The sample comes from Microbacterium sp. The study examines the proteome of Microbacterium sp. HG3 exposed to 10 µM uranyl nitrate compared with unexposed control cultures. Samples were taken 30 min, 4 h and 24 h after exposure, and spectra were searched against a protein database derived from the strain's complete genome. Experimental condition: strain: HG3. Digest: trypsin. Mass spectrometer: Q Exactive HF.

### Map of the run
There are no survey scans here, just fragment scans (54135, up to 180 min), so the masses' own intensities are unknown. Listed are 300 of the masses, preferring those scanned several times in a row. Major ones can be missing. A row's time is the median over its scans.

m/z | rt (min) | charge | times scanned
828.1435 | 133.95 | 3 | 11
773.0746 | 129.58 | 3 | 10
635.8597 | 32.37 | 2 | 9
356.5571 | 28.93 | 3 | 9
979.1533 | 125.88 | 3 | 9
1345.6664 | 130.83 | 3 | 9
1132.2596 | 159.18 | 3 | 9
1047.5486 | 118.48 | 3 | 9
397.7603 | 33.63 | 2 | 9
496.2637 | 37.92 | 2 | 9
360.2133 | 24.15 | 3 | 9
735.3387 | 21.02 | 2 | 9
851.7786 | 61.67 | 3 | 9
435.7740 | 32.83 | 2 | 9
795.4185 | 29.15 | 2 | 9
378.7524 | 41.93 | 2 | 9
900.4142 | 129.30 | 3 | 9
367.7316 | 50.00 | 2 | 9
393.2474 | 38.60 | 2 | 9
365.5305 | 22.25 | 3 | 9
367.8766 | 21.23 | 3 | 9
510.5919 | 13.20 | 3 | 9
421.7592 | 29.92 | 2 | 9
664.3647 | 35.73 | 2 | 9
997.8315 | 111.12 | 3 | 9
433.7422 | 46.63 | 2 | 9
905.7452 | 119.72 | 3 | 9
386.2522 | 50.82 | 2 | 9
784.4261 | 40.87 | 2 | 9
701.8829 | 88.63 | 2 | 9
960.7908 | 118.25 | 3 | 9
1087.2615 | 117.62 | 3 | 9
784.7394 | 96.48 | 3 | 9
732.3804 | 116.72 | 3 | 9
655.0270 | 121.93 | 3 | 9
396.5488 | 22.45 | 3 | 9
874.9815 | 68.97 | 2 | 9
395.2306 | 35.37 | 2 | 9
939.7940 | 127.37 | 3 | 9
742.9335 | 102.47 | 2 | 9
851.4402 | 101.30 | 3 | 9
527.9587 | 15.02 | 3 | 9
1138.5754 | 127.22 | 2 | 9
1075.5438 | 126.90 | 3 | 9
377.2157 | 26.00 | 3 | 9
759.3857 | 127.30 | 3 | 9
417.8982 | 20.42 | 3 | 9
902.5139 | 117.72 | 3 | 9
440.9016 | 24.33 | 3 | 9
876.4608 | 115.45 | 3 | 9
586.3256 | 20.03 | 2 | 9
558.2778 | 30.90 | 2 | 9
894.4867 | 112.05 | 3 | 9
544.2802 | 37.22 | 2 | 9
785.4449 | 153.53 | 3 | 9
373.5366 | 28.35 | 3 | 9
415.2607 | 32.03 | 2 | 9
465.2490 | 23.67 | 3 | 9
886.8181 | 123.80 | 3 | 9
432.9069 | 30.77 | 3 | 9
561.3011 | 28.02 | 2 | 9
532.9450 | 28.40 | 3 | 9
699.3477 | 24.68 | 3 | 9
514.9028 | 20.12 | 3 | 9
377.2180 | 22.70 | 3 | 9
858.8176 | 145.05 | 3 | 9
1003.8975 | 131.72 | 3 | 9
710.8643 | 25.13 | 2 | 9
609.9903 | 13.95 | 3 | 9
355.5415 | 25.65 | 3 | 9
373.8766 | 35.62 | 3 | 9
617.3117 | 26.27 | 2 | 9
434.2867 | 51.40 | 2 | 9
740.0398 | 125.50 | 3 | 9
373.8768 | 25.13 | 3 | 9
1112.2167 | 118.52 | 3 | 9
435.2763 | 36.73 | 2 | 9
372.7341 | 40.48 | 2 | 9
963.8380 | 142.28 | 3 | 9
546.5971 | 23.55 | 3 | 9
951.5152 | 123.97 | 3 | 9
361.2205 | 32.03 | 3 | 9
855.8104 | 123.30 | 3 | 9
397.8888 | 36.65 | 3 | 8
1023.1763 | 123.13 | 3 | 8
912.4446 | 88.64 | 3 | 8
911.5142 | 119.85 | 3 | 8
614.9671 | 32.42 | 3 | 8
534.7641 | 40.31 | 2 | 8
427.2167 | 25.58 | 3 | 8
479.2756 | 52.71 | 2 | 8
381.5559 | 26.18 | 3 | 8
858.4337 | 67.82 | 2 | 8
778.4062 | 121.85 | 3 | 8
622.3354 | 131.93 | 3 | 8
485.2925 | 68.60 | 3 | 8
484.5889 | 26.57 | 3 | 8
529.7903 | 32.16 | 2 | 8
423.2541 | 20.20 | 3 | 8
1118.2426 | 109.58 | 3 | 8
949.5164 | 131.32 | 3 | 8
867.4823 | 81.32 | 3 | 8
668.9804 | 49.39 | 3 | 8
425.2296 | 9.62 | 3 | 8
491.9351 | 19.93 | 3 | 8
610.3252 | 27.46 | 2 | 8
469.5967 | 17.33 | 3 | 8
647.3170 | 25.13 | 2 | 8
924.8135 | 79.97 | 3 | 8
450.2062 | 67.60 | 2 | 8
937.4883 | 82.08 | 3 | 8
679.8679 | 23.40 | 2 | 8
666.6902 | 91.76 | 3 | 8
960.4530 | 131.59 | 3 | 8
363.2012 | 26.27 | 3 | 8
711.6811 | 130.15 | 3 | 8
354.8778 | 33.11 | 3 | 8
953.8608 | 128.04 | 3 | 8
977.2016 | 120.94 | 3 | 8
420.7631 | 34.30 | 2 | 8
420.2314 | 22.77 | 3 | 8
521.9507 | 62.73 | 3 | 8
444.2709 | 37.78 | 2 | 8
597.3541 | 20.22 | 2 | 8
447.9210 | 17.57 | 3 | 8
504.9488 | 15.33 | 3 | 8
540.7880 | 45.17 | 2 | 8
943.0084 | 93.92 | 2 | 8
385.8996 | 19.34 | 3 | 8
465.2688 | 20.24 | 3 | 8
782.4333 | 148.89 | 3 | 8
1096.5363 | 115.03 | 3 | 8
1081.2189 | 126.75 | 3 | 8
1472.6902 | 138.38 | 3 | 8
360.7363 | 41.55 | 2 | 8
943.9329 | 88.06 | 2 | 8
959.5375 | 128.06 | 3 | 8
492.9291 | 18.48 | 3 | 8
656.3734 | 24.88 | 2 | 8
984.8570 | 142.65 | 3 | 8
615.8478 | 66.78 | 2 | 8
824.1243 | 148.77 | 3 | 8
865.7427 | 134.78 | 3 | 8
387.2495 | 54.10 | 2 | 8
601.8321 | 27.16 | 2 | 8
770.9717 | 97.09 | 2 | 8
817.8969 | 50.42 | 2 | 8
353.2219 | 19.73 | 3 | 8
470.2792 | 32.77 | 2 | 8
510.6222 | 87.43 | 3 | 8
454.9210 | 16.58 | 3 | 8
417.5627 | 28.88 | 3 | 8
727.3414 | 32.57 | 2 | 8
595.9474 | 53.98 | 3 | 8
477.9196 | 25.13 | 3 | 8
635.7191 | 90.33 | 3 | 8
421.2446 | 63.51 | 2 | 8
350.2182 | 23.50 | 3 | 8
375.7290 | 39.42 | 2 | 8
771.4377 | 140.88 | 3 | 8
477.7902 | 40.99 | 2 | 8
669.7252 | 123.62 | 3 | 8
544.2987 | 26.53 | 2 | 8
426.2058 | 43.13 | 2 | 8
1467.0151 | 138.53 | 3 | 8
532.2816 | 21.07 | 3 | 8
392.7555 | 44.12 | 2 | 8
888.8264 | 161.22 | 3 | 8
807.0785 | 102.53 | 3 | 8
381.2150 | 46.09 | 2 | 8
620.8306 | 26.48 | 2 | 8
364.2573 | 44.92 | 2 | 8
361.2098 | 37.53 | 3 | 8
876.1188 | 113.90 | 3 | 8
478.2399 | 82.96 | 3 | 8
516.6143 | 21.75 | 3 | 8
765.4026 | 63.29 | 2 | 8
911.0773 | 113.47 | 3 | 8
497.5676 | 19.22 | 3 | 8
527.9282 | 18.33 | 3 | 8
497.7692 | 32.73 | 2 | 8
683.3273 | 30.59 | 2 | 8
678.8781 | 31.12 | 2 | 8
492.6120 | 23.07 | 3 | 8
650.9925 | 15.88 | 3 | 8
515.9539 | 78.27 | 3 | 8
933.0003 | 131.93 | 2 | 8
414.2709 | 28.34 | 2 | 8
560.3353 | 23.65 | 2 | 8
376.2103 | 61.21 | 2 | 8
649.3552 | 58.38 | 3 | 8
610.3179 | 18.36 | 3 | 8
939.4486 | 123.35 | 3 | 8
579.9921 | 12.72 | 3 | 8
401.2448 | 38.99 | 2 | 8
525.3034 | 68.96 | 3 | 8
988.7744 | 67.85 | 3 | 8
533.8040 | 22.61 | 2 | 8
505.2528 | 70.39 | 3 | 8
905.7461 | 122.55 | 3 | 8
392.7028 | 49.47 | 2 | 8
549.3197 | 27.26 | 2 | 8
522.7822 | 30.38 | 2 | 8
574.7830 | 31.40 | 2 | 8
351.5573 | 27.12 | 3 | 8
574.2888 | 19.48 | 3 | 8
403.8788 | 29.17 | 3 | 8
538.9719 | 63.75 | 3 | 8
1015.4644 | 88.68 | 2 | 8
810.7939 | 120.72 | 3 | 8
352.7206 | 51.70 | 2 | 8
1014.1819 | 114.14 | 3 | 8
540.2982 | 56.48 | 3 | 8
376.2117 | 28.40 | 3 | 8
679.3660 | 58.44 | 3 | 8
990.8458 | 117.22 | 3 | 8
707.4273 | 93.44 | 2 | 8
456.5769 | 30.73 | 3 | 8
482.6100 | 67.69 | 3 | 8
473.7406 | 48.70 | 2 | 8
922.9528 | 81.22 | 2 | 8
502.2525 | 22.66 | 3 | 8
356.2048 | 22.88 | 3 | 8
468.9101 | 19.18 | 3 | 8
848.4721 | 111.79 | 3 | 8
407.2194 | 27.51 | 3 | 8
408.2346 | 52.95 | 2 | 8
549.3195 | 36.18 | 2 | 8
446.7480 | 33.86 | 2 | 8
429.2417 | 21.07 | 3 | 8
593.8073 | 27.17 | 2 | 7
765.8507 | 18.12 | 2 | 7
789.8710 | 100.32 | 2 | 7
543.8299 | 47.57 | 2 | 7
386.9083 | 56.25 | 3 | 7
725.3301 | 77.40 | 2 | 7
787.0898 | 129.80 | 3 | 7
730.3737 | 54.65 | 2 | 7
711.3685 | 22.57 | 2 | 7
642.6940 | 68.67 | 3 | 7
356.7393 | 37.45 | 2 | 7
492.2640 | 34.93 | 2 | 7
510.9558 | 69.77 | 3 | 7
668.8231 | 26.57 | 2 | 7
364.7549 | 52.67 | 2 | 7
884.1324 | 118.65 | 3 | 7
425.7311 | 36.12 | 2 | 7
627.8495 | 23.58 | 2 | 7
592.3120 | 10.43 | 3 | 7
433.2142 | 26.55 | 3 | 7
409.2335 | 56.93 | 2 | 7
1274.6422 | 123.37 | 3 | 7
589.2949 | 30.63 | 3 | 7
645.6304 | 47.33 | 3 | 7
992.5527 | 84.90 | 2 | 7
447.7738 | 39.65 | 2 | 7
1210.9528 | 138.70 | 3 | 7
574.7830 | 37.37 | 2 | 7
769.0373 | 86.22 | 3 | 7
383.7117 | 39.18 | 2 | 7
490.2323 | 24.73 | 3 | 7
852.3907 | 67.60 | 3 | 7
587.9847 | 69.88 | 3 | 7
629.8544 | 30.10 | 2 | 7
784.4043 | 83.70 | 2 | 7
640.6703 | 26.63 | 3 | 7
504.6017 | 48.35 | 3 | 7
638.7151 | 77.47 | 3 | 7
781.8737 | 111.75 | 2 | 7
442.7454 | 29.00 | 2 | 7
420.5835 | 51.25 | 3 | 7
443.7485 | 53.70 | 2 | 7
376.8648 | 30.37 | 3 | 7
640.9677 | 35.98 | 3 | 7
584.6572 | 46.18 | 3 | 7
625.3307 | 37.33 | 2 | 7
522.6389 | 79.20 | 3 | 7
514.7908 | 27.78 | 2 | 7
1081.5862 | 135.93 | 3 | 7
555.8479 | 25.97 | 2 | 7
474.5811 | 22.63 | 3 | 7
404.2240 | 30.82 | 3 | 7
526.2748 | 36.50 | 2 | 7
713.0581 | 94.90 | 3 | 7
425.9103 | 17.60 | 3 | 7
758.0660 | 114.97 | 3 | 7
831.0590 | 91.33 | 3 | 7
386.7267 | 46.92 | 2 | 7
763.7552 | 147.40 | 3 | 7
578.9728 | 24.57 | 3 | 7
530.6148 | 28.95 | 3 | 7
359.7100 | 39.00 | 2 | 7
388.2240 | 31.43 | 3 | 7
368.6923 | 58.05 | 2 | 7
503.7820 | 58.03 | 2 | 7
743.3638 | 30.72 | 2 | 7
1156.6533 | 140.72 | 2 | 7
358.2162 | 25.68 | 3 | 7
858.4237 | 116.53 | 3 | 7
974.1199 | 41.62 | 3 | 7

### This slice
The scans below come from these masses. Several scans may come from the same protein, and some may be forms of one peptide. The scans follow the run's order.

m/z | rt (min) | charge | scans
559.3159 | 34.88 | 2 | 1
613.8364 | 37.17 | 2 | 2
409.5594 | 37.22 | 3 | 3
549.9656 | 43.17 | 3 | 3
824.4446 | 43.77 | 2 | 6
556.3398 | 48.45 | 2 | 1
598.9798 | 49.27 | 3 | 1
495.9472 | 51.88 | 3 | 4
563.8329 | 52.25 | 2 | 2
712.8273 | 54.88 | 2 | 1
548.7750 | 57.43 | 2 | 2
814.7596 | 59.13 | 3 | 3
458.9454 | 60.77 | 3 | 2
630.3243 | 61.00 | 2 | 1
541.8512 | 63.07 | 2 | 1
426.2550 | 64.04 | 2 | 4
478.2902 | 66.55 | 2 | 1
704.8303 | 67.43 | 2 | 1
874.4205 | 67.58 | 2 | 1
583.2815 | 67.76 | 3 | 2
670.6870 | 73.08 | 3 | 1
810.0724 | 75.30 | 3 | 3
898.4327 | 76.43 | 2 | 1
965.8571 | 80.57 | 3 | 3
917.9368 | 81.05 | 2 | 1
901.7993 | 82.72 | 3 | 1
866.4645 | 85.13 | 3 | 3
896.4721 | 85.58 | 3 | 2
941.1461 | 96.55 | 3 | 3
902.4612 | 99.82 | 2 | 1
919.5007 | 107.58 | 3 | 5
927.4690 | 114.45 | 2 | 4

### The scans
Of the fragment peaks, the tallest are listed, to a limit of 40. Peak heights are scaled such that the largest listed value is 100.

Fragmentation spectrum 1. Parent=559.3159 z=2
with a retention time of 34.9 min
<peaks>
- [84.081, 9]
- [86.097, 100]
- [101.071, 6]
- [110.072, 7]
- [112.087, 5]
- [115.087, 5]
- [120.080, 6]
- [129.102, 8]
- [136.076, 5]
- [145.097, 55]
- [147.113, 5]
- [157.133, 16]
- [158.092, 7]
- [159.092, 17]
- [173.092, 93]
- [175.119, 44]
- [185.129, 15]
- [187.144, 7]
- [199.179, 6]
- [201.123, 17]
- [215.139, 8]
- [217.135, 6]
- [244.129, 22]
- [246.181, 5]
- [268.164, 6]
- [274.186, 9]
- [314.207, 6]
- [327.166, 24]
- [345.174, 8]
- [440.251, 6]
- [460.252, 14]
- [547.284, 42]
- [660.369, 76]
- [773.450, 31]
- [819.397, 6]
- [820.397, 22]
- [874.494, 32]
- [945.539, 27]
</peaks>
Fragment annotation: y1 +R = 175.119; y2 +V = 274.186; y4 +GE = 460.252; y5 +S = 547.284; y6 +I = 660.369; y7 +I = 773.450; y8 +T = 874.494; y9 +A = 945.539; b2 +TA = 173.092; b3 +A = 244.129; b4 +T = 345.174; y1-17 = 158.092; b4-18 = 327.166; b5-18 = 440.251; a2 = 145.097; internal TI-28 = 187.144; internal IS = 201.123; internal TI = 215.139; internal IIS = 314.207; imm. L/I = 86.097; imm. R-17 = 112.087
Rank 1: TAATIISGEVR
P(correct): 0.99
Also possible: nothing close

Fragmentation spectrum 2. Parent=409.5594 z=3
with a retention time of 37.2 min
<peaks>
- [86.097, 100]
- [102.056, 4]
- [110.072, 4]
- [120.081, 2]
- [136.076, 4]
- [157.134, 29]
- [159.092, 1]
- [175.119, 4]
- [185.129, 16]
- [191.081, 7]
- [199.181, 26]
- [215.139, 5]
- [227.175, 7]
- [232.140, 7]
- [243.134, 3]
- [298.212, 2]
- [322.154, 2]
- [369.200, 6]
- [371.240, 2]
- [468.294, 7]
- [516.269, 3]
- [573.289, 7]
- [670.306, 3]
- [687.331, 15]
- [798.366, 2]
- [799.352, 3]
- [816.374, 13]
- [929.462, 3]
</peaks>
Fragment annotation: y1 +R = 175.119; y2 +G = 232.140; y3 +H = 369.200; y4 +F = 516.269; y5 +G = 573.289; y6 +N = 687.331; y7 +E = 816.374; y8 +L = 929.462; b2 +IL = 227.175; b3 +A = 298.212; y6-17 = 670.306; y7-18 = 798.366; y7-17 = 799.352; a2 = 199.181; internal LA-28 = 157.134; internal LA = 185.129; internal LE-28 = 215.139; internal LE = 243.134; imm. L/I = 86.097; imm. E = 102.056; imm. H = 110.072; imm. F = 120.081
Rank 1: ILALENGFHGR
P(correct): 0.99
Also possible: nothing close

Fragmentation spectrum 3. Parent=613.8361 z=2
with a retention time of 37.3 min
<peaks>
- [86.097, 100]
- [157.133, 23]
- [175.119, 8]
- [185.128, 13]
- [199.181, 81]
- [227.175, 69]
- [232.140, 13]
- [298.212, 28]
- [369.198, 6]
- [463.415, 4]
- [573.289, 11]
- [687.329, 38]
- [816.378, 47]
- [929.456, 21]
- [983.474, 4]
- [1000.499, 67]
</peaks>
Same neutral mass as scan 2, in a different charge state and at about the same time. Recurring here: that scan's b3, y1, y2, y3, y5, y6, y7 and y8.
Fragment annotation: y1 +R = 175.119; y2 +G = 232.140; y3 +H = 369.198; y5 +GF = 573.289; y6 +N = 687.329; y7 +E = 816.378; y8 +L = 929.456; y9 +A = 1000.499; b2 +IL = 227.175; b3 +A = 298.212; y9-17 = 983.474; a2 = 199.181; internal LA-28 = 157.133; internal LA = 185.128; imm. L/I = 86.097
Rank 1: ILALENGFHGR
P(correct): 0.99
Also possible: nothing close

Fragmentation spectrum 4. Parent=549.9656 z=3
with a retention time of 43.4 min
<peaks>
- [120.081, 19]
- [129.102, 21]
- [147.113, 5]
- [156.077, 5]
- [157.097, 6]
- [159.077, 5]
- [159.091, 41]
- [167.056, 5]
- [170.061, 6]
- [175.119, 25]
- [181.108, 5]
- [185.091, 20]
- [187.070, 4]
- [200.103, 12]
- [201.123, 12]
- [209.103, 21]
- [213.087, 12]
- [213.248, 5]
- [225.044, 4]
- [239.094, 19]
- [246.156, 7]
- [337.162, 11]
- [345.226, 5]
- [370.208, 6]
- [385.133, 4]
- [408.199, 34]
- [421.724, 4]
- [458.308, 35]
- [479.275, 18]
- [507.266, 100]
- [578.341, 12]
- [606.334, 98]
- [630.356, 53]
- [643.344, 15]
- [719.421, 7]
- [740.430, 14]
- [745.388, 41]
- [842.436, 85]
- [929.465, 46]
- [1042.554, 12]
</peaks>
Fragment annotation: y1 +R = 175.119; y2 +A = 246.156; y3 +V = 345.226; y4 +I = 458.308; y6 +GD = 630.356; y7 +D = 745.388; y8 +P = 842.436; y8^2 = 421.724; y9 +S = 929.465; y10 +L = 1042.554; b2 +HA = 209.103; b4 +GA = 337.162; b5 +A = 408.199; b6 +V = 507.266; b7 +V = 606.334; b8 +L = 719.421; a2 = 181.108; a6 = 479.275; a7 = 578.341; internal SP-28 = 157.097; internal SP = 185.091; internal AGA = 200.103; internal LS = 201.123; internal PD = 213.087; internal PDGD = 385.133
Rank 1: HAGAAVVLSPDGDIVAR
P(correct): 0.99
Also possible: nothing close

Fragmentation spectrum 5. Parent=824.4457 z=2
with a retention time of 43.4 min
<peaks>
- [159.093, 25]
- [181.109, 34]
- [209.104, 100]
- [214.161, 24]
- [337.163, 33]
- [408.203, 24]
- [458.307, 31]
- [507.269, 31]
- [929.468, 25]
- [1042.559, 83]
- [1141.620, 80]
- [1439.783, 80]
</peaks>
Same neutral mass as scan 4, in a different charge state and at about the same time. Recurring here: scan 4's b2, b4, b5, b6, y4, y9 and y10.
Fragment annotation: y4 = 458.307; y9 = 929.468; y10 +L = 1042.559; y11 +V = 1141.620; y15 = 1439.783; b2 +HA = 209.104; b4 +GA = 337.163; b5 +A = 408.203; b6 +V = 507.269; a2 = 181.109
Rank 1: HAGAAVVLSPDGDIVAR
P(correct): 0.90
Also possible: nothing close

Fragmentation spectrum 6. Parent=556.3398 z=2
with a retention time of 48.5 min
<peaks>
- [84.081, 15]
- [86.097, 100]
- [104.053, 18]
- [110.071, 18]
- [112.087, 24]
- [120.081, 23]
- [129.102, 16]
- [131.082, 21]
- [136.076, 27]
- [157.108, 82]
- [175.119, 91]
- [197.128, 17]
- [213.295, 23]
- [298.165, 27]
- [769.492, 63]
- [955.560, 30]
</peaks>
Fragment annotation: y1 +R = 175.119; y7 = 769.492; y8 +W = 955.560; y1-18 = 157.108; internal PV = 197.128; imm. L/I = 86.097; imm. R-17 = 112.087
Rank 1: RWPVVVLSR
P(correct): 0.90
Also possible: nothing close

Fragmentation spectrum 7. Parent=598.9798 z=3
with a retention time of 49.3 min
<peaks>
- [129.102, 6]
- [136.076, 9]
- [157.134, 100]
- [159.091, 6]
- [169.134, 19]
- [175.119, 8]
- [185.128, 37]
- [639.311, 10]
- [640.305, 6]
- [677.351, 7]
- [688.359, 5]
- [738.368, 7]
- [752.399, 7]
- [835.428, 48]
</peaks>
Fragment annotation: y1 +R = 175.119; y4 +WFM = 639.311; y5 +V = 738.368; y6 +P = 835.428; b2 +AL = 185.128; b8 = 752.399; a2 = 157.134; imm. W = 159.091
Rank 1: ALAGDRPAHAPVWFMR
P(correct): 0.90
Also possible: nothing close

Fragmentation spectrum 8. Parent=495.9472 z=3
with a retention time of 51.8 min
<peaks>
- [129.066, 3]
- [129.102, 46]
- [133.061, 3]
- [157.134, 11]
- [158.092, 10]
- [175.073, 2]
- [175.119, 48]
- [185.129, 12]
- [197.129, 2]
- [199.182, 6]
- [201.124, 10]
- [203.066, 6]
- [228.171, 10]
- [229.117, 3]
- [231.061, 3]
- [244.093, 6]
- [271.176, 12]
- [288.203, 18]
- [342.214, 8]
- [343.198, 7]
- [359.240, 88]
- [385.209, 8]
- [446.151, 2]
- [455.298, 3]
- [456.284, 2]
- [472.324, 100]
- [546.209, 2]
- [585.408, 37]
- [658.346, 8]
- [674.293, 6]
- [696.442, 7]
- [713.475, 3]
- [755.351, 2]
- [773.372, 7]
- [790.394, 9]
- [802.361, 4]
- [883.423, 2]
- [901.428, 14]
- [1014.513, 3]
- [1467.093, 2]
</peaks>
Fragment annotation: y1 +R = 175.119; y2 +L = 288.203; y3 +A = 359.240; y4 +I = 472.324; y5 +L = 585.408; y6 +Q = 713.475; b2 +VK = 228.171; b3 +D = 343.198; b4 +L = 456.284; b6 +SD = 658.346; b7 +D = 773.372; b8 +Q = 901.428; b9 +L = 1014.513; y1-17 = 158.092; y2-17 = 271.176; y3-17 = 342.214; y4-17 = 455.298; y6-17 = 696.442; b7-18 = 755.351; b8-18 = 883.423; internal IA-28 = 157.134; internal SD-28 = 175.073; internal IA = 185.129; internal LS = 201.124; internal SD = 203.066; internal DL = 229.117; internal DD = 231.061; internal DQ = 244.093; internal SDDQ = 446.151
Rank 1: VKDLSDDQLIALR
P(correct): 0.85
Also possible: KVDLSDDQLIALR (0.15)
Two adjacent residues could be the other way round.

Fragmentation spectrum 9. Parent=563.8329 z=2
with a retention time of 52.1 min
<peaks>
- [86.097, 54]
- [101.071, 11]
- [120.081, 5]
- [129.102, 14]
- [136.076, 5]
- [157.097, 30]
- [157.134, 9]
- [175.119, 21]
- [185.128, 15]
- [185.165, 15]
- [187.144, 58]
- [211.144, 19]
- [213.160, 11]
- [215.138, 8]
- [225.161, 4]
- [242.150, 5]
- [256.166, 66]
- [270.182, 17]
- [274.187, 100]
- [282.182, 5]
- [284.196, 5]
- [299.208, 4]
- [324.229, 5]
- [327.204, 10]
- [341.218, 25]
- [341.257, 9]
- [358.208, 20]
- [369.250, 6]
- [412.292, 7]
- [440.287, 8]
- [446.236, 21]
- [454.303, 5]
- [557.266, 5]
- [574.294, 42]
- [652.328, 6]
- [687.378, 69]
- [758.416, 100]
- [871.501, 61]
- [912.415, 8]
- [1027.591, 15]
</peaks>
Fragment annotation: y1 +R = 175.119; y2 +V = 274.187; y4 +GD = 446.236; y5 +Q = 574.294; y6 +L = 687.378; y7 +A = 758.416; y8 +L = 871.501; y10 +GV = 1027.591; b2 +VG = 157.097; b3 +V = 256.166; b4 +L = 369.250; b5 +A = 440.287; y5-17 = 557.266; a2 = 129.102; a4 = 341.257; a5 = 412.292; internal LA-28 = 157.134; internal LA = 185.128; internal VL-28 = 185.165; internal VL = 213.160; internal LQ = 242.150; internal GVL = 270.182; internal VLA = 284.196; internal GVLA = 341.218; imm. L/I = 86.097; imm. Q = 101.071
Rank 1: VGVLALQGDVR
P(correct): 0.99
Also possible: nothing close

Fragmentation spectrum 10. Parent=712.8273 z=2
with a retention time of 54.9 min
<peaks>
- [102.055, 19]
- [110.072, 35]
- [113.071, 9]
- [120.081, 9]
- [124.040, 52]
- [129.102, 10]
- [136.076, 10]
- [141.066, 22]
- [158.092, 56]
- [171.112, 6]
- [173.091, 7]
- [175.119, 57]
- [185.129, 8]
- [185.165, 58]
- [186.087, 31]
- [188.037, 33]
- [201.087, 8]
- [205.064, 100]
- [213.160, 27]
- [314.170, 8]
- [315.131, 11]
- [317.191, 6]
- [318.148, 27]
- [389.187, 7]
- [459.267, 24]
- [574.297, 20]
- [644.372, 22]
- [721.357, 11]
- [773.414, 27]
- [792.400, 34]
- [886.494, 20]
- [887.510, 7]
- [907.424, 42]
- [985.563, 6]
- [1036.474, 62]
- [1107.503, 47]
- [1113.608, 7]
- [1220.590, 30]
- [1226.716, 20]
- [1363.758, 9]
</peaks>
Fragment annotation: y1 +R = 175.119; y3 +AA = 317.191; y5 +AA = 459.267; y6 +D = 574.297; y7 +F = 721.357; y8 +A = 792.400; y9 +D = 907.424; y10 +E = 1036.474; y11 +A = 1107.503; y12 +L = 1220.590; b2 +GM[Oxidation] = 205.064; b3 +L = 318.148; b4 +A = 389.187; y1-17 = 158.092; b2-64 = 141.066; internal AE-28 = 173.091; internal LA = 185.129; internal AE = 201.087; internal LAE = 314.170; imm. E = 102.055; imm. F = 120.081
Rank 1: GM[Oxidation]LAEDAFDAAAAR
P(correct): 0.99
Also possible: nothing close
Another precursor seems to contribute: NAEYSAHHLQVLEGLEAVR, 3+, precursor 712.70. Ions: b2 = 186.087; b3 = 315.131; y6 = 644.372; y7 = 773.414; y8 = 886.494; y9 = 985.563; y11 = 1226.716

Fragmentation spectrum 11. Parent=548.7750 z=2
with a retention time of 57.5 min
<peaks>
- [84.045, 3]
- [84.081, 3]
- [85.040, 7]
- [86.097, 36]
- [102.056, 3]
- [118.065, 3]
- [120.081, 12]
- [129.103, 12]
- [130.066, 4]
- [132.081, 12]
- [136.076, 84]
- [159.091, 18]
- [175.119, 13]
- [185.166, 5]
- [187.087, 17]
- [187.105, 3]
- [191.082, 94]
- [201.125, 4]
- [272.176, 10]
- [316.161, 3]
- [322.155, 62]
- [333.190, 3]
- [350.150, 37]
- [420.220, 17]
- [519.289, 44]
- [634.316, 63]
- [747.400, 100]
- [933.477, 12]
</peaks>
Fragment annotation: y1 +R = 175.119; y3 +GT = 333.190; y4 +S = 420.220; y5 +V = 519.289; y6 +D = 634.316; y7 +I = 747.400; y8 +W = 933.477; b2 +YW = 350.150; y3-17 = 316.161; a2 = 322.155; imm. L/I = 86.097; imm. Y = 136.076; imm. W = 159.091
Rank 1: YWIDVSGTR
P(correct): 0.99
Also possible: nothing close

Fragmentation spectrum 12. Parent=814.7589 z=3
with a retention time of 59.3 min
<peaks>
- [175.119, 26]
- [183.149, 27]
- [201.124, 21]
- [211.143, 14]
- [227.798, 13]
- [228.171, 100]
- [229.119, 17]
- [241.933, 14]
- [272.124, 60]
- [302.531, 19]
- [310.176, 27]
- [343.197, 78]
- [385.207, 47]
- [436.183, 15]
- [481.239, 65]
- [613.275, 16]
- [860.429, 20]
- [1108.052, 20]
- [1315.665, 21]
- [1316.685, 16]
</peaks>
Compared with scan 8, the neutral mass is about 956.44 Da heavier. Recurring here: scan 8's b2 and b3. Shifted by that mass: that scan's y3 to 1315.665 (y11 here).
Fragment annotation: y2 +YK = 310.176; y4 +GN = 481.239; y7 +HIE = 860.429; y11 = 1315.665; y19^2 = 1108.052; b2 +VK = 228.171; b3 +D = 343.197; b2-17 = 211.143; internal LS = 201.124; internal DL = 229.119
Rank 1: VKDLSDDQLIALRDHIEGNYK
P(correct): 0.90
Also possible: nothing close

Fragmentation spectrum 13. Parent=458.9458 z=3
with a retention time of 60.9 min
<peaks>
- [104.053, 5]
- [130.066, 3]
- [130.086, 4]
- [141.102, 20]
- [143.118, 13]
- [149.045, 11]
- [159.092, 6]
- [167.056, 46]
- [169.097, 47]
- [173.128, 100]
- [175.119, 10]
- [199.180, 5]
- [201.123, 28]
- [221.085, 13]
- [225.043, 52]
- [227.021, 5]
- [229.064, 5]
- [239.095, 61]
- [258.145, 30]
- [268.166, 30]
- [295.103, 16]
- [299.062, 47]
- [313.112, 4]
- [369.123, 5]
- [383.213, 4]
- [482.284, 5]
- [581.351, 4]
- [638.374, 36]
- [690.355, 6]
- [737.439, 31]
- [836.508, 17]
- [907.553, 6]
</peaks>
Fragment annotation: y1 +R = 175.119; y3 +HA = 383.213; y4 +V = 482.284; y5 +V = 581.351; y6 +G = 638.374; y7 +V = 737.439; y8 +V = 836.508; y9 +A = 907.553; b2 +SL = 201.123; b3 +G = 258.145; a2 = 173.128; internal PA-28 = 141.102; internal PA = 169.097; internal GLP = 268.166
Rank 1: SLGLPAVVGVVHAR
P(correct): 0.99
Also possible: nothing close

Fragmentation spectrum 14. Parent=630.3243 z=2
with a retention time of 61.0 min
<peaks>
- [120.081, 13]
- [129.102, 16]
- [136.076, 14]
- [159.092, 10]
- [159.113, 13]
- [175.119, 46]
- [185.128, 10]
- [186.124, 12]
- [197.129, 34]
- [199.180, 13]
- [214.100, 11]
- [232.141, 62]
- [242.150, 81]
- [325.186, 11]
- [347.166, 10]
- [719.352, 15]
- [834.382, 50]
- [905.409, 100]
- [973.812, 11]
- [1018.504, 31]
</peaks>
Fragment annotation: y1 +R = 175.119; y2 +G = 232.141; y3 +D = 347.166; y6 +C[Carbamidomethyl]LV = 719.352; y7 +D = 834.382; y8 +A = 905.409; y9 +I = 1018.504; b3 +GAL = 242.150; internal AL = 185.128
Rank 1: GALIADC[Carbamidomethyl]LVDGR
P(correct): 0.99
Also possible: nothing close

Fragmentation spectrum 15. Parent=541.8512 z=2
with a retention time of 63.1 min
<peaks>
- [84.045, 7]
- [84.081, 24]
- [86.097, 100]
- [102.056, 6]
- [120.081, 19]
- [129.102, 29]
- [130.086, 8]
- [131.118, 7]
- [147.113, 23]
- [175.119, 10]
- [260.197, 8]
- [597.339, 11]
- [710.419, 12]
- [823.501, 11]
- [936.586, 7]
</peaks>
Fragment annotation: y1 +K = 147.113; y2 +L = 260.197; b5 = 597.339; b6 +L = 710.419; b7 +L = 823.501; b8 +L = 936.586; y1-18 = 129.102; y1-17 = 130.086; imm. E-18 = 84.045; imm. K-17 = 84.081; imm. L/I = 86.097; imm. E = 102.056
Rank 1: RTPLELLLK
P(correct): 0.99
Also possible: nothing close

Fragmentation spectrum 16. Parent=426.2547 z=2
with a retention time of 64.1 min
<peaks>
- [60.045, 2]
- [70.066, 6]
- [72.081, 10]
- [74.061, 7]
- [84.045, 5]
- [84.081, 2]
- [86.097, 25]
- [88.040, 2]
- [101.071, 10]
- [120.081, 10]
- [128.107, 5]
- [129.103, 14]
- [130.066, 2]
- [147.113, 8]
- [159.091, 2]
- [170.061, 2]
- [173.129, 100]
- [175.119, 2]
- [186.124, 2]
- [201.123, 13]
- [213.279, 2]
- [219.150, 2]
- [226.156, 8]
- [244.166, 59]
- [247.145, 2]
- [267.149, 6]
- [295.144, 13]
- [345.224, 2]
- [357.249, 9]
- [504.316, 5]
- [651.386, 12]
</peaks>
Fragment annotation: y1 +K = 147.113; y2 +P = 244.166; y3 +L = 357.249; y4 +F = 504.316; y5 +F = 651.386; b2 +TV = 201.123; y1-18 = 129.103; y2-18 = 226.156; a1 = 74.061; a2 = 173.129; internal VF-28 = 219.150; internal VF = 247.145; internal FF-28 = 267.149; internal FF = 295.144; imm. P = 70.066; imm. V = 72.081; imm. K-17 = 84.081; imm. L/I = 86.097; imm. F = 120.081
Rank 1: TVFFLPK
P(correct): 0.99
Also possible: nothing close

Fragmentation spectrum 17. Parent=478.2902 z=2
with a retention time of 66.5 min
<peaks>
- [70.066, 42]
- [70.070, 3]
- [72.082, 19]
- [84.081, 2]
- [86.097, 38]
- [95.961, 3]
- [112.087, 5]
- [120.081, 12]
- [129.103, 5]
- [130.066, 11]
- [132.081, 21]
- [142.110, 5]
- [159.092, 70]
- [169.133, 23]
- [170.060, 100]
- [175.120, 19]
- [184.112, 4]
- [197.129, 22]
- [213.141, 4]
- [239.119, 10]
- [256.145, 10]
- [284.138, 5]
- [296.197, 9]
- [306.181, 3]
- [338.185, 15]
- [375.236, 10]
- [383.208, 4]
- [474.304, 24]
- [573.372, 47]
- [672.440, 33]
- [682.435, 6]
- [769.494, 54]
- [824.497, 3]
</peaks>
Fragment annotation: y1 +R = 175.120; y3 +LS = 375.236; y4 +V = 474.304; y5 +V = 573.372; y6 +V = 672.440; y7 +P = 769.494; b2 +WP = 284.138; b3 +V = 383.208; a2 = 256.145; internal PV-28 = 169.133; internal PV = 197.129; internal PVV = 296.197; imm. P = 70.066; imm. V = 72.082; imm. L/I = 86.097; imm. R-17 = 112.087; imm. W = 159.092
Rank 1: WPVVVLSR
P(correct): 0.98
Also possible: nothing close

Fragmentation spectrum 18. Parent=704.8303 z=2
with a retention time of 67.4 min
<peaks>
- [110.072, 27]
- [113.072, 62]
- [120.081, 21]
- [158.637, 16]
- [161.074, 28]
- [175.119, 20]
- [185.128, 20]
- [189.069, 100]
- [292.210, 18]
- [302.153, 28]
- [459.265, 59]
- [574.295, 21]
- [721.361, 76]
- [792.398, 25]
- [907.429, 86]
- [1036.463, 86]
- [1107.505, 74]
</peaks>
Relative to scan 10, this peptide measures about 15.99 Da lighter. The peaks in common include that scan's y1, y5, y6, y7, y8, y9, y10 and y11. Moved by the same mass: scan 10's b2 to 189.069, b3 to 302.153.
Fragment annotation: y1 +R = 175.119; y5 = 459.265; y6 +D = 574.295; y7 +F = 721.361; y8 +A = 792.398; y9 +D = 907.429; y10 +E = 1036.463; y11 +A = 1107.505; b2 +GM = 189.069; b3 +L = 302.153; a2 = 161.074; internal LA = 185.128; imm. F = 120.081
Rank 1: GMLAEDAFDAAAAR
P(correct): 0.99
Also possible: nothing close

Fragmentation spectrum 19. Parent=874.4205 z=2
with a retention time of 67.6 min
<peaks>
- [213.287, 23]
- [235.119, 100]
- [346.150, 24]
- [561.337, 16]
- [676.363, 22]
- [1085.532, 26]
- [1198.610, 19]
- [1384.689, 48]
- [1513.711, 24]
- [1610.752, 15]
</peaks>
Fragment annotation: y5 = 561.337; y6 +D = 676.363; y9 +FFD = 1085.532; y10 +I = 1198.610; y12 +AD = 1384.689; y13 +E = 1513.711; y14 +P = 1610.752; b2 +HP = 235.119; b3-18 = 346.150
Rank 1: HPEADIFFDDVTVSR
P(correct): 0.70
Also possible: HPEADLFFDDVTVSR (0.30)
I/L variants: identical fragment masses.

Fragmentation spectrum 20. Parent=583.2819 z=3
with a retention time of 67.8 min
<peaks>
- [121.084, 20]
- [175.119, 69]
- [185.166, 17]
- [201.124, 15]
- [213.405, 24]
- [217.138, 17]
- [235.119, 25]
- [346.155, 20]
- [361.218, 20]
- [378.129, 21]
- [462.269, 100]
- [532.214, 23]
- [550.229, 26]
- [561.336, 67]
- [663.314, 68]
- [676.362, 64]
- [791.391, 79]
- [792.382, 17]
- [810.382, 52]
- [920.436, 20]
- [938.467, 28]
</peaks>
Fragment annotation: y1 +R = 175.119; y3 +VS = 361.218; y4 +T = 462.269; y5 +V = 561.336; y6 +D = 676.362; y7 +D = 791.391; y8 +F = 938.467; b2 +HP = 235.119; b5 +EAD = 550.229; b6 +I = 663.314; b7 +F = 810.382; y8-18 = 920.436; b3-18 = 346.155; b5-18 = 532.214; b7-18 = 792.382; internal VT = 201.124; internal FDD = 378.129
Rank 1: HPEADIFFDDVTVSR
P(correct): 0.70
Also possible: HPEADLFFDDVTVSR (0.30)
I/L variants: identical fragment masses.

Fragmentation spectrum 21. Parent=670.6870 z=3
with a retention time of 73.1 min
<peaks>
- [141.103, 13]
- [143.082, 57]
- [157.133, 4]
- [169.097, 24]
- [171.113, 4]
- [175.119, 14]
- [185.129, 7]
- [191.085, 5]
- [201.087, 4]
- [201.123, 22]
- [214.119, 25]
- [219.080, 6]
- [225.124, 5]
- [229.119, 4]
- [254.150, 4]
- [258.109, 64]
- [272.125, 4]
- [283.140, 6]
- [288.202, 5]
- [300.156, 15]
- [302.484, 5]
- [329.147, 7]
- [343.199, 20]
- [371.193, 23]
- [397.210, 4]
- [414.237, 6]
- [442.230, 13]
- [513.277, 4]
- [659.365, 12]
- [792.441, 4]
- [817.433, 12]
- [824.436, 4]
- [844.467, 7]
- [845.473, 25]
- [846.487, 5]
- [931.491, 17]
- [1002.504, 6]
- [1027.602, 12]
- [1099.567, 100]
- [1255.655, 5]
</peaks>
Fragment annotation: y1 +R = 175.119; y2 +L = 288.202; y5 +SFH = 659.365; y7 +SA = 817.433; y9 +AN = 1002.504; y10 +P = 1099.567; y12 +GV = 1255.655; b2 +AA = 143.082; b3 +D = 258.109; b4 +I = 371.193; b5 +A = 442.230; a4 = 343.199; a5 = 414.237; internal PA-28 = 141.103; internal IA-28 = 157.133; internal PA = 169.097; internal LG = 171.113; internal IA = 185.129; internal AE = 201.087; internal DI-28 = 201.123; internal DI = 229.119; internal GVP = 254.150; internal AAE = 272.125; internal PAN = 283.140; internal ADI = 300.156
Rank 1: AADIAAELGVPANSASFHLR
P(correct): 0.99
Also possible: nothing close

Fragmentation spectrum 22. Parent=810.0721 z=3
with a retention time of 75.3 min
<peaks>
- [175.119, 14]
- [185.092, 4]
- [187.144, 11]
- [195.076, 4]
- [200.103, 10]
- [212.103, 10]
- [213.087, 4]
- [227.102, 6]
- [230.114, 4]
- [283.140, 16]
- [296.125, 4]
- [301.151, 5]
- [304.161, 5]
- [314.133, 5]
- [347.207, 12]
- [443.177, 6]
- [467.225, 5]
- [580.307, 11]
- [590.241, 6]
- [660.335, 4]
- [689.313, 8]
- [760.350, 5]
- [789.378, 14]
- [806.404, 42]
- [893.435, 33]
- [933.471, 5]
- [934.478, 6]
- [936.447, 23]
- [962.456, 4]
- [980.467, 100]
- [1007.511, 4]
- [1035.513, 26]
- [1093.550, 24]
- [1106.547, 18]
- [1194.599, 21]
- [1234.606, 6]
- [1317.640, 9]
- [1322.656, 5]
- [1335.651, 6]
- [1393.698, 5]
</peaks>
Fragment annotation: y1 +R = 175.119; y2 +E = 304.161; y3 +Y = 467.225; y4 +L = 580.307; y6 +PE = 806.404; y7 +S = 893.435; y8 +S = 980.467; y9 +I = 1093.550; y10 +T = 1194.599; y11 +Q = 1322.656; y12 +A = 1393.698; b3 +KFA = 347.207; b6 +PSE = 660.335; b7 +E = 789.378; b8 +F = 936.447; b9 +V = 1035.513; b10 +A = 1106.547; b11 +Q = 1234.606; b12 +T = 1335.651; y8-18 = 962.456; b12-18 = 1317.640; internal PS = 185.092; internal AQ = 200.103; internal QT-18 = 212.103; internal PE = 227.102; internal QT = 230.114; internal AQT-18 = 283.140; internal PSE-18 = 296.125; internal AQT = 301.151; internal PSE = 314.133; internal PSEE = 443.177; internal PSEEF = 590.241; internal PSEEFV = 689.313
Rank 1: KFAPSEEFVAQTISSPELYER
P(correct): 0.99
Also possible: nothing close

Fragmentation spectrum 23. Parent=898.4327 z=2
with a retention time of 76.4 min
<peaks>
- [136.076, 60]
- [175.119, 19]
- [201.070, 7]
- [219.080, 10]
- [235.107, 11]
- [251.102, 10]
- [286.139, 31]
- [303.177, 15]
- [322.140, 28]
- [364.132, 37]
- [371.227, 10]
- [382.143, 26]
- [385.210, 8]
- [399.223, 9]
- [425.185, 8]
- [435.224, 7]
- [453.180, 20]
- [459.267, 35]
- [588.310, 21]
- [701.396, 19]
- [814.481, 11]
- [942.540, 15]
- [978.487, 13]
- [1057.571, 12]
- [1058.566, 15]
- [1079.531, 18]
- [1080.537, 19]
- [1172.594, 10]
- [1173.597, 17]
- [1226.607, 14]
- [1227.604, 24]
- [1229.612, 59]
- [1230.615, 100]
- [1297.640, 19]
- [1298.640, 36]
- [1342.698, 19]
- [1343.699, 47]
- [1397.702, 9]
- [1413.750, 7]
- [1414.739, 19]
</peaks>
Fragment annotation: y1 +R = 175.119; y2 +Q = 303.177; y4 +GV = 459.267; y5 +E = 588.310; y6 +L = 701.396; y7 +L = 814.481; y8 +Q = 942.540; y9 +D = 1057.571; y10 +D = 1172.594; y11 +G = 1229.612; y12 +L = 1342.698; b2 +MS = 219.080; b3 +Y = 382.143; b4 +A = 453.180; b2-18 = 201.070; b3-18 = 364.132; a4 = 425.185; internal YA = 235.107; internal SY = 251.102; internal LGD = 286.139; internal SYA = 322.140; internal LEGV = 399.223; internal SYAL = 435.224; imm. Y = 136.076; y9 isotope = 1058.566; y10 isotope = 1173.597; y11 isotope = 1230.615; y12 isotope = 1343.699
Rank 1: MSYALGDDQLLEGVQR isolated at M+1
P(correct): 0.85
Also possible: nothing close

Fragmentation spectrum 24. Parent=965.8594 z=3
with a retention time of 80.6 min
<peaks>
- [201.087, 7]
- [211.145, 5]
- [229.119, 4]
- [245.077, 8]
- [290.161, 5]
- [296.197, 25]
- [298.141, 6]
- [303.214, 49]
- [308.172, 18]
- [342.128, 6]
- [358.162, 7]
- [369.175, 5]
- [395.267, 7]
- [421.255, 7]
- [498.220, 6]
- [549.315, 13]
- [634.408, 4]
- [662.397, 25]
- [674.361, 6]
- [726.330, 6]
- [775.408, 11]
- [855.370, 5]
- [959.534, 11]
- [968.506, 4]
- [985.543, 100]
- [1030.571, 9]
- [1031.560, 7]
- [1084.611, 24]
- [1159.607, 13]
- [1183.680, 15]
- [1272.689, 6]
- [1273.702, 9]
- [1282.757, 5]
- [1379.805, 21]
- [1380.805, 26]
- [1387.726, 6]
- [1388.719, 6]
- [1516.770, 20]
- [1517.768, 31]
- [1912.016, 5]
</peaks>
Fragment annotation: y2 +KR = 303.214; y7 = 674.361; y8 +T = 775.408; y10 +PI = 985.543; y11 +V = 1084.611; y12 +V = 1183.680; y13 +V = 1282.757; y14 +P = 1379.805; b3 +GLH = 308.172; b4 +I = 421.255; b5 +Q = 549.315; b6 +L = 662.397; b9 +PAE = 959.534; b10 +A = 1030.571; b11 +E = 1159.607; b12 +L = 1272.689; b13 +D = 1387.726; b14 +E = 1516.770; y10-17 = 968.506; b3-18 = 290.161; a6 = 634.408; internal AE = 201.087; internal LP = 211.145; internal LD = 229.119; internal DE = 245.077; internal PVV = 296.197; internal PAE = 298.141; internal DEP = 342.128; internal ELD = 358.162; internal PAEA = 369.175; internal PVVV = 395.267; internal PAEAE = 498.220; b12 isotope = 1273.702; y14 isotope = 1380.805; b13 isotope = 1388.719; b14 isotope = 1517.768
Rank 1: GLHIQLPAEAELDEPVVVPITGAGADKR
P(correct): 0.99
Also possible: nothing close

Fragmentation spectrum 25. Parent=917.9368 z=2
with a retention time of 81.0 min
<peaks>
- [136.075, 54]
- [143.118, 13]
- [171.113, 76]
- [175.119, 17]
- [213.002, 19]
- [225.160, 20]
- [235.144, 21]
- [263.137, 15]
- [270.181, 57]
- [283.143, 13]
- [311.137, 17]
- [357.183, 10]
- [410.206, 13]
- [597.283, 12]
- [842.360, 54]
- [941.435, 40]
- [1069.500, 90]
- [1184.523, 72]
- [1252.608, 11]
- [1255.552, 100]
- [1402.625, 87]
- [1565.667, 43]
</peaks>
Fragment annotation: y1 +R = 175.119; y4 +YQM = 597.283; y6 +NM = 842.360; y7 +V = 941.435; y9 +GA = 1069.500; y10 +D = 1184.523; y11 +A = 1255.552; y12 +F = 1402.625; y13 +Y = 1565.667; b2 +VA = 171.113; b3 +V = 270.181; a2 = 143.118; internal VY-28 = 235.144; internal VY = 263.137; internal YF-28 = 283.143; internal YF = 311.137; internal VYF = 410.206; imm. Y = 136.075
Rank 1: VAVYFADGAVNMYQMR
P(correct): 0.99
Also possible: nothing close

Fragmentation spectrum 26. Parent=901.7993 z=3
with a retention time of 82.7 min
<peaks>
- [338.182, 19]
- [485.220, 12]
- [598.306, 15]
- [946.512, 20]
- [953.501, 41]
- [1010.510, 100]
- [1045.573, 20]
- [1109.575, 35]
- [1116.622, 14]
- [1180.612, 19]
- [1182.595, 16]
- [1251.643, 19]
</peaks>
Fragment annotation: y2 +YR = 338.182; y3 +M[Oxidation] = 485.220; y4 +L = 598.306; y8 = 1010.510; y9 +V = 1109.575; y10 +A = 1180.612; y11 +A = 1251.643; b9 = 953.501; b11 +TQ = 1182.595; y8-64 = 946.512; y9-64 = 1045.573
Rank 1: LDARPTDLATQQAAAAVGQNILM[Oxidation]YR
P(correct): 0.90
Also possible: nothing close

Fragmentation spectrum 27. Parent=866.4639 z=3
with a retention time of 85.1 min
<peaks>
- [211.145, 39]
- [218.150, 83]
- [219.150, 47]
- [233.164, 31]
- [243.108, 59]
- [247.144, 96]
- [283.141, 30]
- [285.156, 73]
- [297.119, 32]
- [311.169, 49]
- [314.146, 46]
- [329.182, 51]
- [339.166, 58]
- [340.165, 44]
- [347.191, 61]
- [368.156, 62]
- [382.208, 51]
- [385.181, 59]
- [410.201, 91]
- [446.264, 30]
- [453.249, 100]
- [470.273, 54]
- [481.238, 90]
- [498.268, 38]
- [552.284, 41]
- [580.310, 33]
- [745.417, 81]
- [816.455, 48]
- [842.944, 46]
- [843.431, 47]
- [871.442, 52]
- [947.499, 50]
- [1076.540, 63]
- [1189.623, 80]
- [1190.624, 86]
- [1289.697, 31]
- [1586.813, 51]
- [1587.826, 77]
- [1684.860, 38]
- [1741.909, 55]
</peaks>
Fragment annotation: y2 +AK = 218.150; y3 +E = 347.191; y4 +V = 446.264; y7 +GNK = 745.417; y8 +A = 816.455; y9 +M = 947.499; y10 +E = 1076.540; y11 +L = 1189.623; y15 = 1586.813; b5 = 385.181; b6 +I = 498.268; b24^2 = 1190.624; y3-18 = 329.182; b5-17 = 368.156; b6-17 = 481.238; b7-17 = 580.310; a6 = 470.273; internal VF-28 = 219.150; internal ANG = 243.108; internal VF = 247.144; internal NGI = 285.156; internal AANG = 314.146; internal GPPS = 339.166; y15 isotope = 1587.826
Rank 1: AAANGIVFIGPPSNVLEMAGNKVEAK
P(correct): 0.90
Also possible: nothing close

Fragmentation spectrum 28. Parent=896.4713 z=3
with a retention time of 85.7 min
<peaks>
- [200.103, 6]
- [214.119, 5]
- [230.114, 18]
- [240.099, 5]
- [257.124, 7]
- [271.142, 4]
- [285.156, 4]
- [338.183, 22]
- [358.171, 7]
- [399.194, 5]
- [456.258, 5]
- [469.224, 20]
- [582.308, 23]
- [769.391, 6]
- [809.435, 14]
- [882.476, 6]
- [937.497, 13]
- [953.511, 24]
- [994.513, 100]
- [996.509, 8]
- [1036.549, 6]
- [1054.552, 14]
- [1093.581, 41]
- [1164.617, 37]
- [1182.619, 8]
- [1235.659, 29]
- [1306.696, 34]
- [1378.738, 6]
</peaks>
Relative to scan 26, this peptide measures about 15.98 Da lighter. Recurring here: that scan's b9, b11 and y2. Shifted by that mass: that scan's y3 to 469.224, y4 to 582.308, y8 to 994.513, y9 to 1093.581, y10 to 1164.617.
Fragment annotation: y2 +YR = 338.183; y3 +M = 469.224; y4 +L = 582.308; y6 +NI = 809.435; y7 +Q = 937.497; y8 +G = 994.513; y9 +V = 1093.581; y10 +A = 1164.617; y11 +A = 1235.659; y12 +A = 1306.696; b4 = 456.258; b7 +PTD = 769.391; b8 +L = 882.476; b9 +A = 953.511; b10 +T = 1054.552; b11 +Q = 1182.619; b10-18 = 1036.549; internal QA = 200.103; internal AAA = 214.119; internal TQ = 230.114; internal QQ = 257.124; internal QAA = 271.142; internal VGQ = 285.156; internal TQQ = 358.171
Rank 1: LDARPTDLATQQAAAAVGQNILMYR
P(correct): 0.99
Also possible: nothing close

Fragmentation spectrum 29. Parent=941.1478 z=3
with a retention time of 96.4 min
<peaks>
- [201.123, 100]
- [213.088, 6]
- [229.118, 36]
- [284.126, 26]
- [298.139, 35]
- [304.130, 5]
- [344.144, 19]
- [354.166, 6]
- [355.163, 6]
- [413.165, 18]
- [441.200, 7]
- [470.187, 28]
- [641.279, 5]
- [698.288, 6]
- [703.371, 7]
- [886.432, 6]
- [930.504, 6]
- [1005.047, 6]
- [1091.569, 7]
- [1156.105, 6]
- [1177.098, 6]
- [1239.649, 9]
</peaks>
Fragment annotation: y8 = 886.432; y19^2 = 1005.047; y24^2 = 1239.649; b2 +DI = 229.118; b3 +D = 344.144; b4 +P = 441.200; b6 +AE = 641.279; b7 +G = 698.288; a2 = 201.123; internal DP = 213.088; internal DPA = 284.126; internal PAE = 298.139; internal PAEG = 355.163; internal DPAE = 413.165; internal PAEGD = 470.187
Rank 1: DIDPAEGDLLAEAGVTVLRPAESTPER
P(correct): 0.90
Also possible: nothing close

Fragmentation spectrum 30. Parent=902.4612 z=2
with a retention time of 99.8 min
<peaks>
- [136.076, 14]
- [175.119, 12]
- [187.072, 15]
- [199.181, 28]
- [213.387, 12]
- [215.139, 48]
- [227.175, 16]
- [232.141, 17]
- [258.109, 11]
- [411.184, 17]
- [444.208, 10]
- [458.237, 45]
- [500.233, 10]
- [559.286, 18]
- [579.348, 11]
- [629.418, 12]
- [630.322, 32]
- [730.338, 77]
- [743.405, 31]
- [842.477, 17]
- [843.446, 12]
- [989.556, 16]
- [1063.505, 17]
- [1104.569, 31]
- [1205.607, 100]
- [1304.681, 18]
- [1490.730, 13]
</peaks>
Fragment annotation: y1 +R = 175.119; y2 +G = 232.141; y4 +PE = 458.237; y5 +T = 559.286; y6 +A = 630.322; y7 +L = 743.405; y8 +V = 842.477; y9 +F = 989.556; y10 +D = 1104.569; y11 +T = 1205.607; y12 +V = 1304.681; y14 +DA = 1490.730; b5 = 500.233; b4-18 = 411.184; a2 = 215.139; internal AD = 187.072; internal ADA = 258.109
Rank 1: EIADAVTDFVLATPEGR
P(correct): 0.99
Also possible: nothing close

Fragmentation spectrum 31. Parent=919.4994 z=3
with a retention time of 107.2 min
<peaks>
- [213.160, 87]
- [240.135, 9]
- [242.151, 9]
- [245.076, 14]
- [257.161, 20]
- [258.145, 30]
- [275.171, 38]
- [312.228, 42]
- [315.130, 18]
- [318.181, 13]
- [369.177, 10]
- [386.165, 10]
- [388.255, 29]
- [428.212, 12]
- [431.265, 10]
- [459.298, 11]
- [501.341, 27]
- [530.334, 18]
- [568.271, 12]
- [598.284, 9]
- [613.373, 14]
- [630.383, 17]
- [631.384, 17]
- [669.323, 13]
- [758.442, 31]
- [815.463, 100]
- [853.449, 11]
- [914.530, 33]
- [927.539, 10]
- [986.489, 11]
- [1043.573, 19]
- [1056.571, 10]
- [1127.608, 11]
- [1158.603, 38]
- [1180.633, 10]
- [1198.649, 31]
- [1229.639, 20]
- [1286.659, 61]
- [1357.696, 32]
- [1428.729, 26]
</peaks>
Fragment annotation: none made
Rank 1: none found

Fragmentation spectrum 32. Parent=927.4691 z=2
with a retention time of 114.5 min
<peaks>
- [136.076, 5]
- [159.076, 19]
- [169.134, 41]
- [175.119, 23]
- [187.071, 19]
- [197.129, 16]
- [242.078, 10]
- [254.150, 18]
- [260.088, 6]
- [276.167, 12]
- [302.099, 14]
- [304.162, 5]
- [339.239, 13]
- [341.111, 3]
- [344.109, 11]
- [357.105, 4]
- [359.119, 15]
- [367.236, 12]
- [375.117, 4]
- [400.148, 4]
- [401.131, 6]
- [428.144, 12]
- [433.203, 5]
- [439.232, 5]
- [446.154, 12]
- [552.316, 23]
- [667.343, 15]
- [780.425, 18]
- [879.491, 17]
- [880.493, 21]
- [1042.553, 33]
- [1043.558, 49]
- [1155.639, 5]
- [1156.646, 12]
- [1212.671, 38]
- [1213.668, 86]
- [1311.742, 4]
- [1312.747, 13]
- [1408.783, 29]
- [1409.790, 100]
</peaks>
Fragment annotation: y1 +R = 175.119; y2 +T = 276.167; y3 +Y = 439.232; y4 +L = 552.316; y5 +D = 667.343; y6 +L = 780.425; y7 +V = 879.491; y8 +Y = 1042.553; y9 +L = 1155.639; y10 +G = 1212.671; y11 +V = 1311.742; y12 +P = 1408.783; b2 +DA = 187.071; b3 +D = 302.099; b4 +G = 359.119; b5 +S = 446.154; b4-18 = 341.111; b5-18 = 428.144; a2 = 159.076; internal PV-28 = 169.134; internal PV = 197.129; internal DGS-18 = 242.078; internal PVG = 254.150; internal DGS = 260.088; internal PVGL = 367.236; imm. Y = 136.076
Rank 1: DADGSPVGLYVLDLYTR
P(correct): 0.99
Also possible: nothing close

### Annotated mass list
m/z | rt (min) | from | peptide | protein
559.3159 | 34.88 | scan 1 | TAATIISGEVR | -
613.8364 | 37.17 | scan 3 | ILALENGFHGR | -
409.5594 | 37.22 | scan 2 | ILALENGFHGR | -
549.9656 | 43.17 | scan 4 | HAGAAVVLSPDGDIVAR | -
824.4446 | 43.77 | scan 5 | HAGAAVVLSPDGDIVAR | -
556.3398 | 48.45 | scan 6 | RWPVVVLSR | CDP-glycerol glycerophosphotransferase family protein (A0ACD4B2J5)
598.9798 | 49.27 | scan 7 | ALAGDRPAHAPVWFMR | -
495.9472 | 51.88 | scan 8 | VKDLSDDQLIALR | rpsM
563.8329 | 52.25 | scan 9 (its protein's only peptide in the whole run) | VGVLALQGDVR | pdxT (rests on one peptide)
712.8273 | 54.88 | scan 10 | GM[Oxidation]LAEDAFDAAAAR | -
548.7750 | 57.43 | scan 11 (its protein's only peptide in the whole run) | YWIDVSGTR | GNAT family N-acetyltransferase (A0ACD4B6T6) (rests on one peptide)
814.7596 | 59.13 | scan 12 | VKDLSDDQLIALRDHIEGNYK | rpsM
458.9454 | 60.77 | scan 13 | SLGLPAVVGVVHAR | -
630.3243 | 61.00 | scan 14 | GALIADC[Carbamidomethyl]LVDGR | -
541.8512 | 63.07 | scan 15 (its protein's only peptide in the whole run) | RTPLELLLK | ATP-dependent DNA helicase RecQ (A0AAJ5VD18) (rests on one peptide)
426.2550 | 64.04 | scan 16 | TVFFLPK | -
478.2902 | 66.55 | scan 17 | WPVVVLSR | CDP-glycerol glycerophosphotransferase family protein (A0ACD4B2J5)
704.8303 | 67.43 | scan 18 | GMLAEDAFDAAAAR | -
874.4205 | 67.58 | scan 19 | HPEADIFFDDVTVSR (I or L uncertain) | FHA domain-containing protein (A0ACD4B9E2)
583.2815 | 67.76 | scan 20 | HPEADIFFDDVTVSR (I or L uncertain) | FHA domain-containing protein (A0ACD4B9E2)
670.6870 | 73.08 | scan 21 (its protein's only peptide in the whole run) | AADIAAELGVPANSASFHLR | Helix-turn-helix transcriptional regulator (A0A4Y4B2U3) (rests on one peptide)
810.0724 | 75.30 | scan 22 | KFAPSEEFVAQTISSPELYER | -
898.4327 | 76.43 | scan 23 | MSYALGDDQLLEGVQR isolated at M+1 | -
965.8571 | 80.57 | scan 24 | GLHIQLPAEAELDEPVVVPITGAGADKR | -
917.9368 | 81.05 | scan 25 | VAVYFADGAVNMYQMR | CDP-glycerol glycerophosphotransferase family protein (A0ACD4B2J5)
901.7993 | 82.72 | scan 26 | LDARPTDLATQQAAAAVGQNILM[Oxidation]YR | proB
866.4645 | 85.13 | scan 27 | AAANGIVFIGPPSNVLEMAGNKVEAK | -
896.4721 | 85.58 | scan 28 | LDARPTDLATQQAAAAVGQNILMYR | proB
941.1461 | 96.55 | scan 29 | DIDPAEGDLLAEAGVTVLRPAESTPER | -
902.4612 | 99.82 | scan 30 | EIADAVTDFVLATPEGR | -
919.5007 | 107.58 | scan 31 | no label | -
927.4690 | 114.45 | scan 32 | DADGSPVGLYVLDLYTR | -

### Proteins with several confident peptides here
- Scans 6, 17 and 25: 3 peptides of CDP-glycerol glycerophosphotransferase family protein (NMQ05_11555, A0ACD4B2J5, Microbacterium maritypicum). These scans cover residues 44-59 and 71-79 of its 427 residues.
- Scans 8 and 12: 2 peptides of 30S ribosomal protein S13 (rpsM, A0ACD4B4K8, Microbacterium maritypicum). These scans cover residues 45-65 of its 124 residues.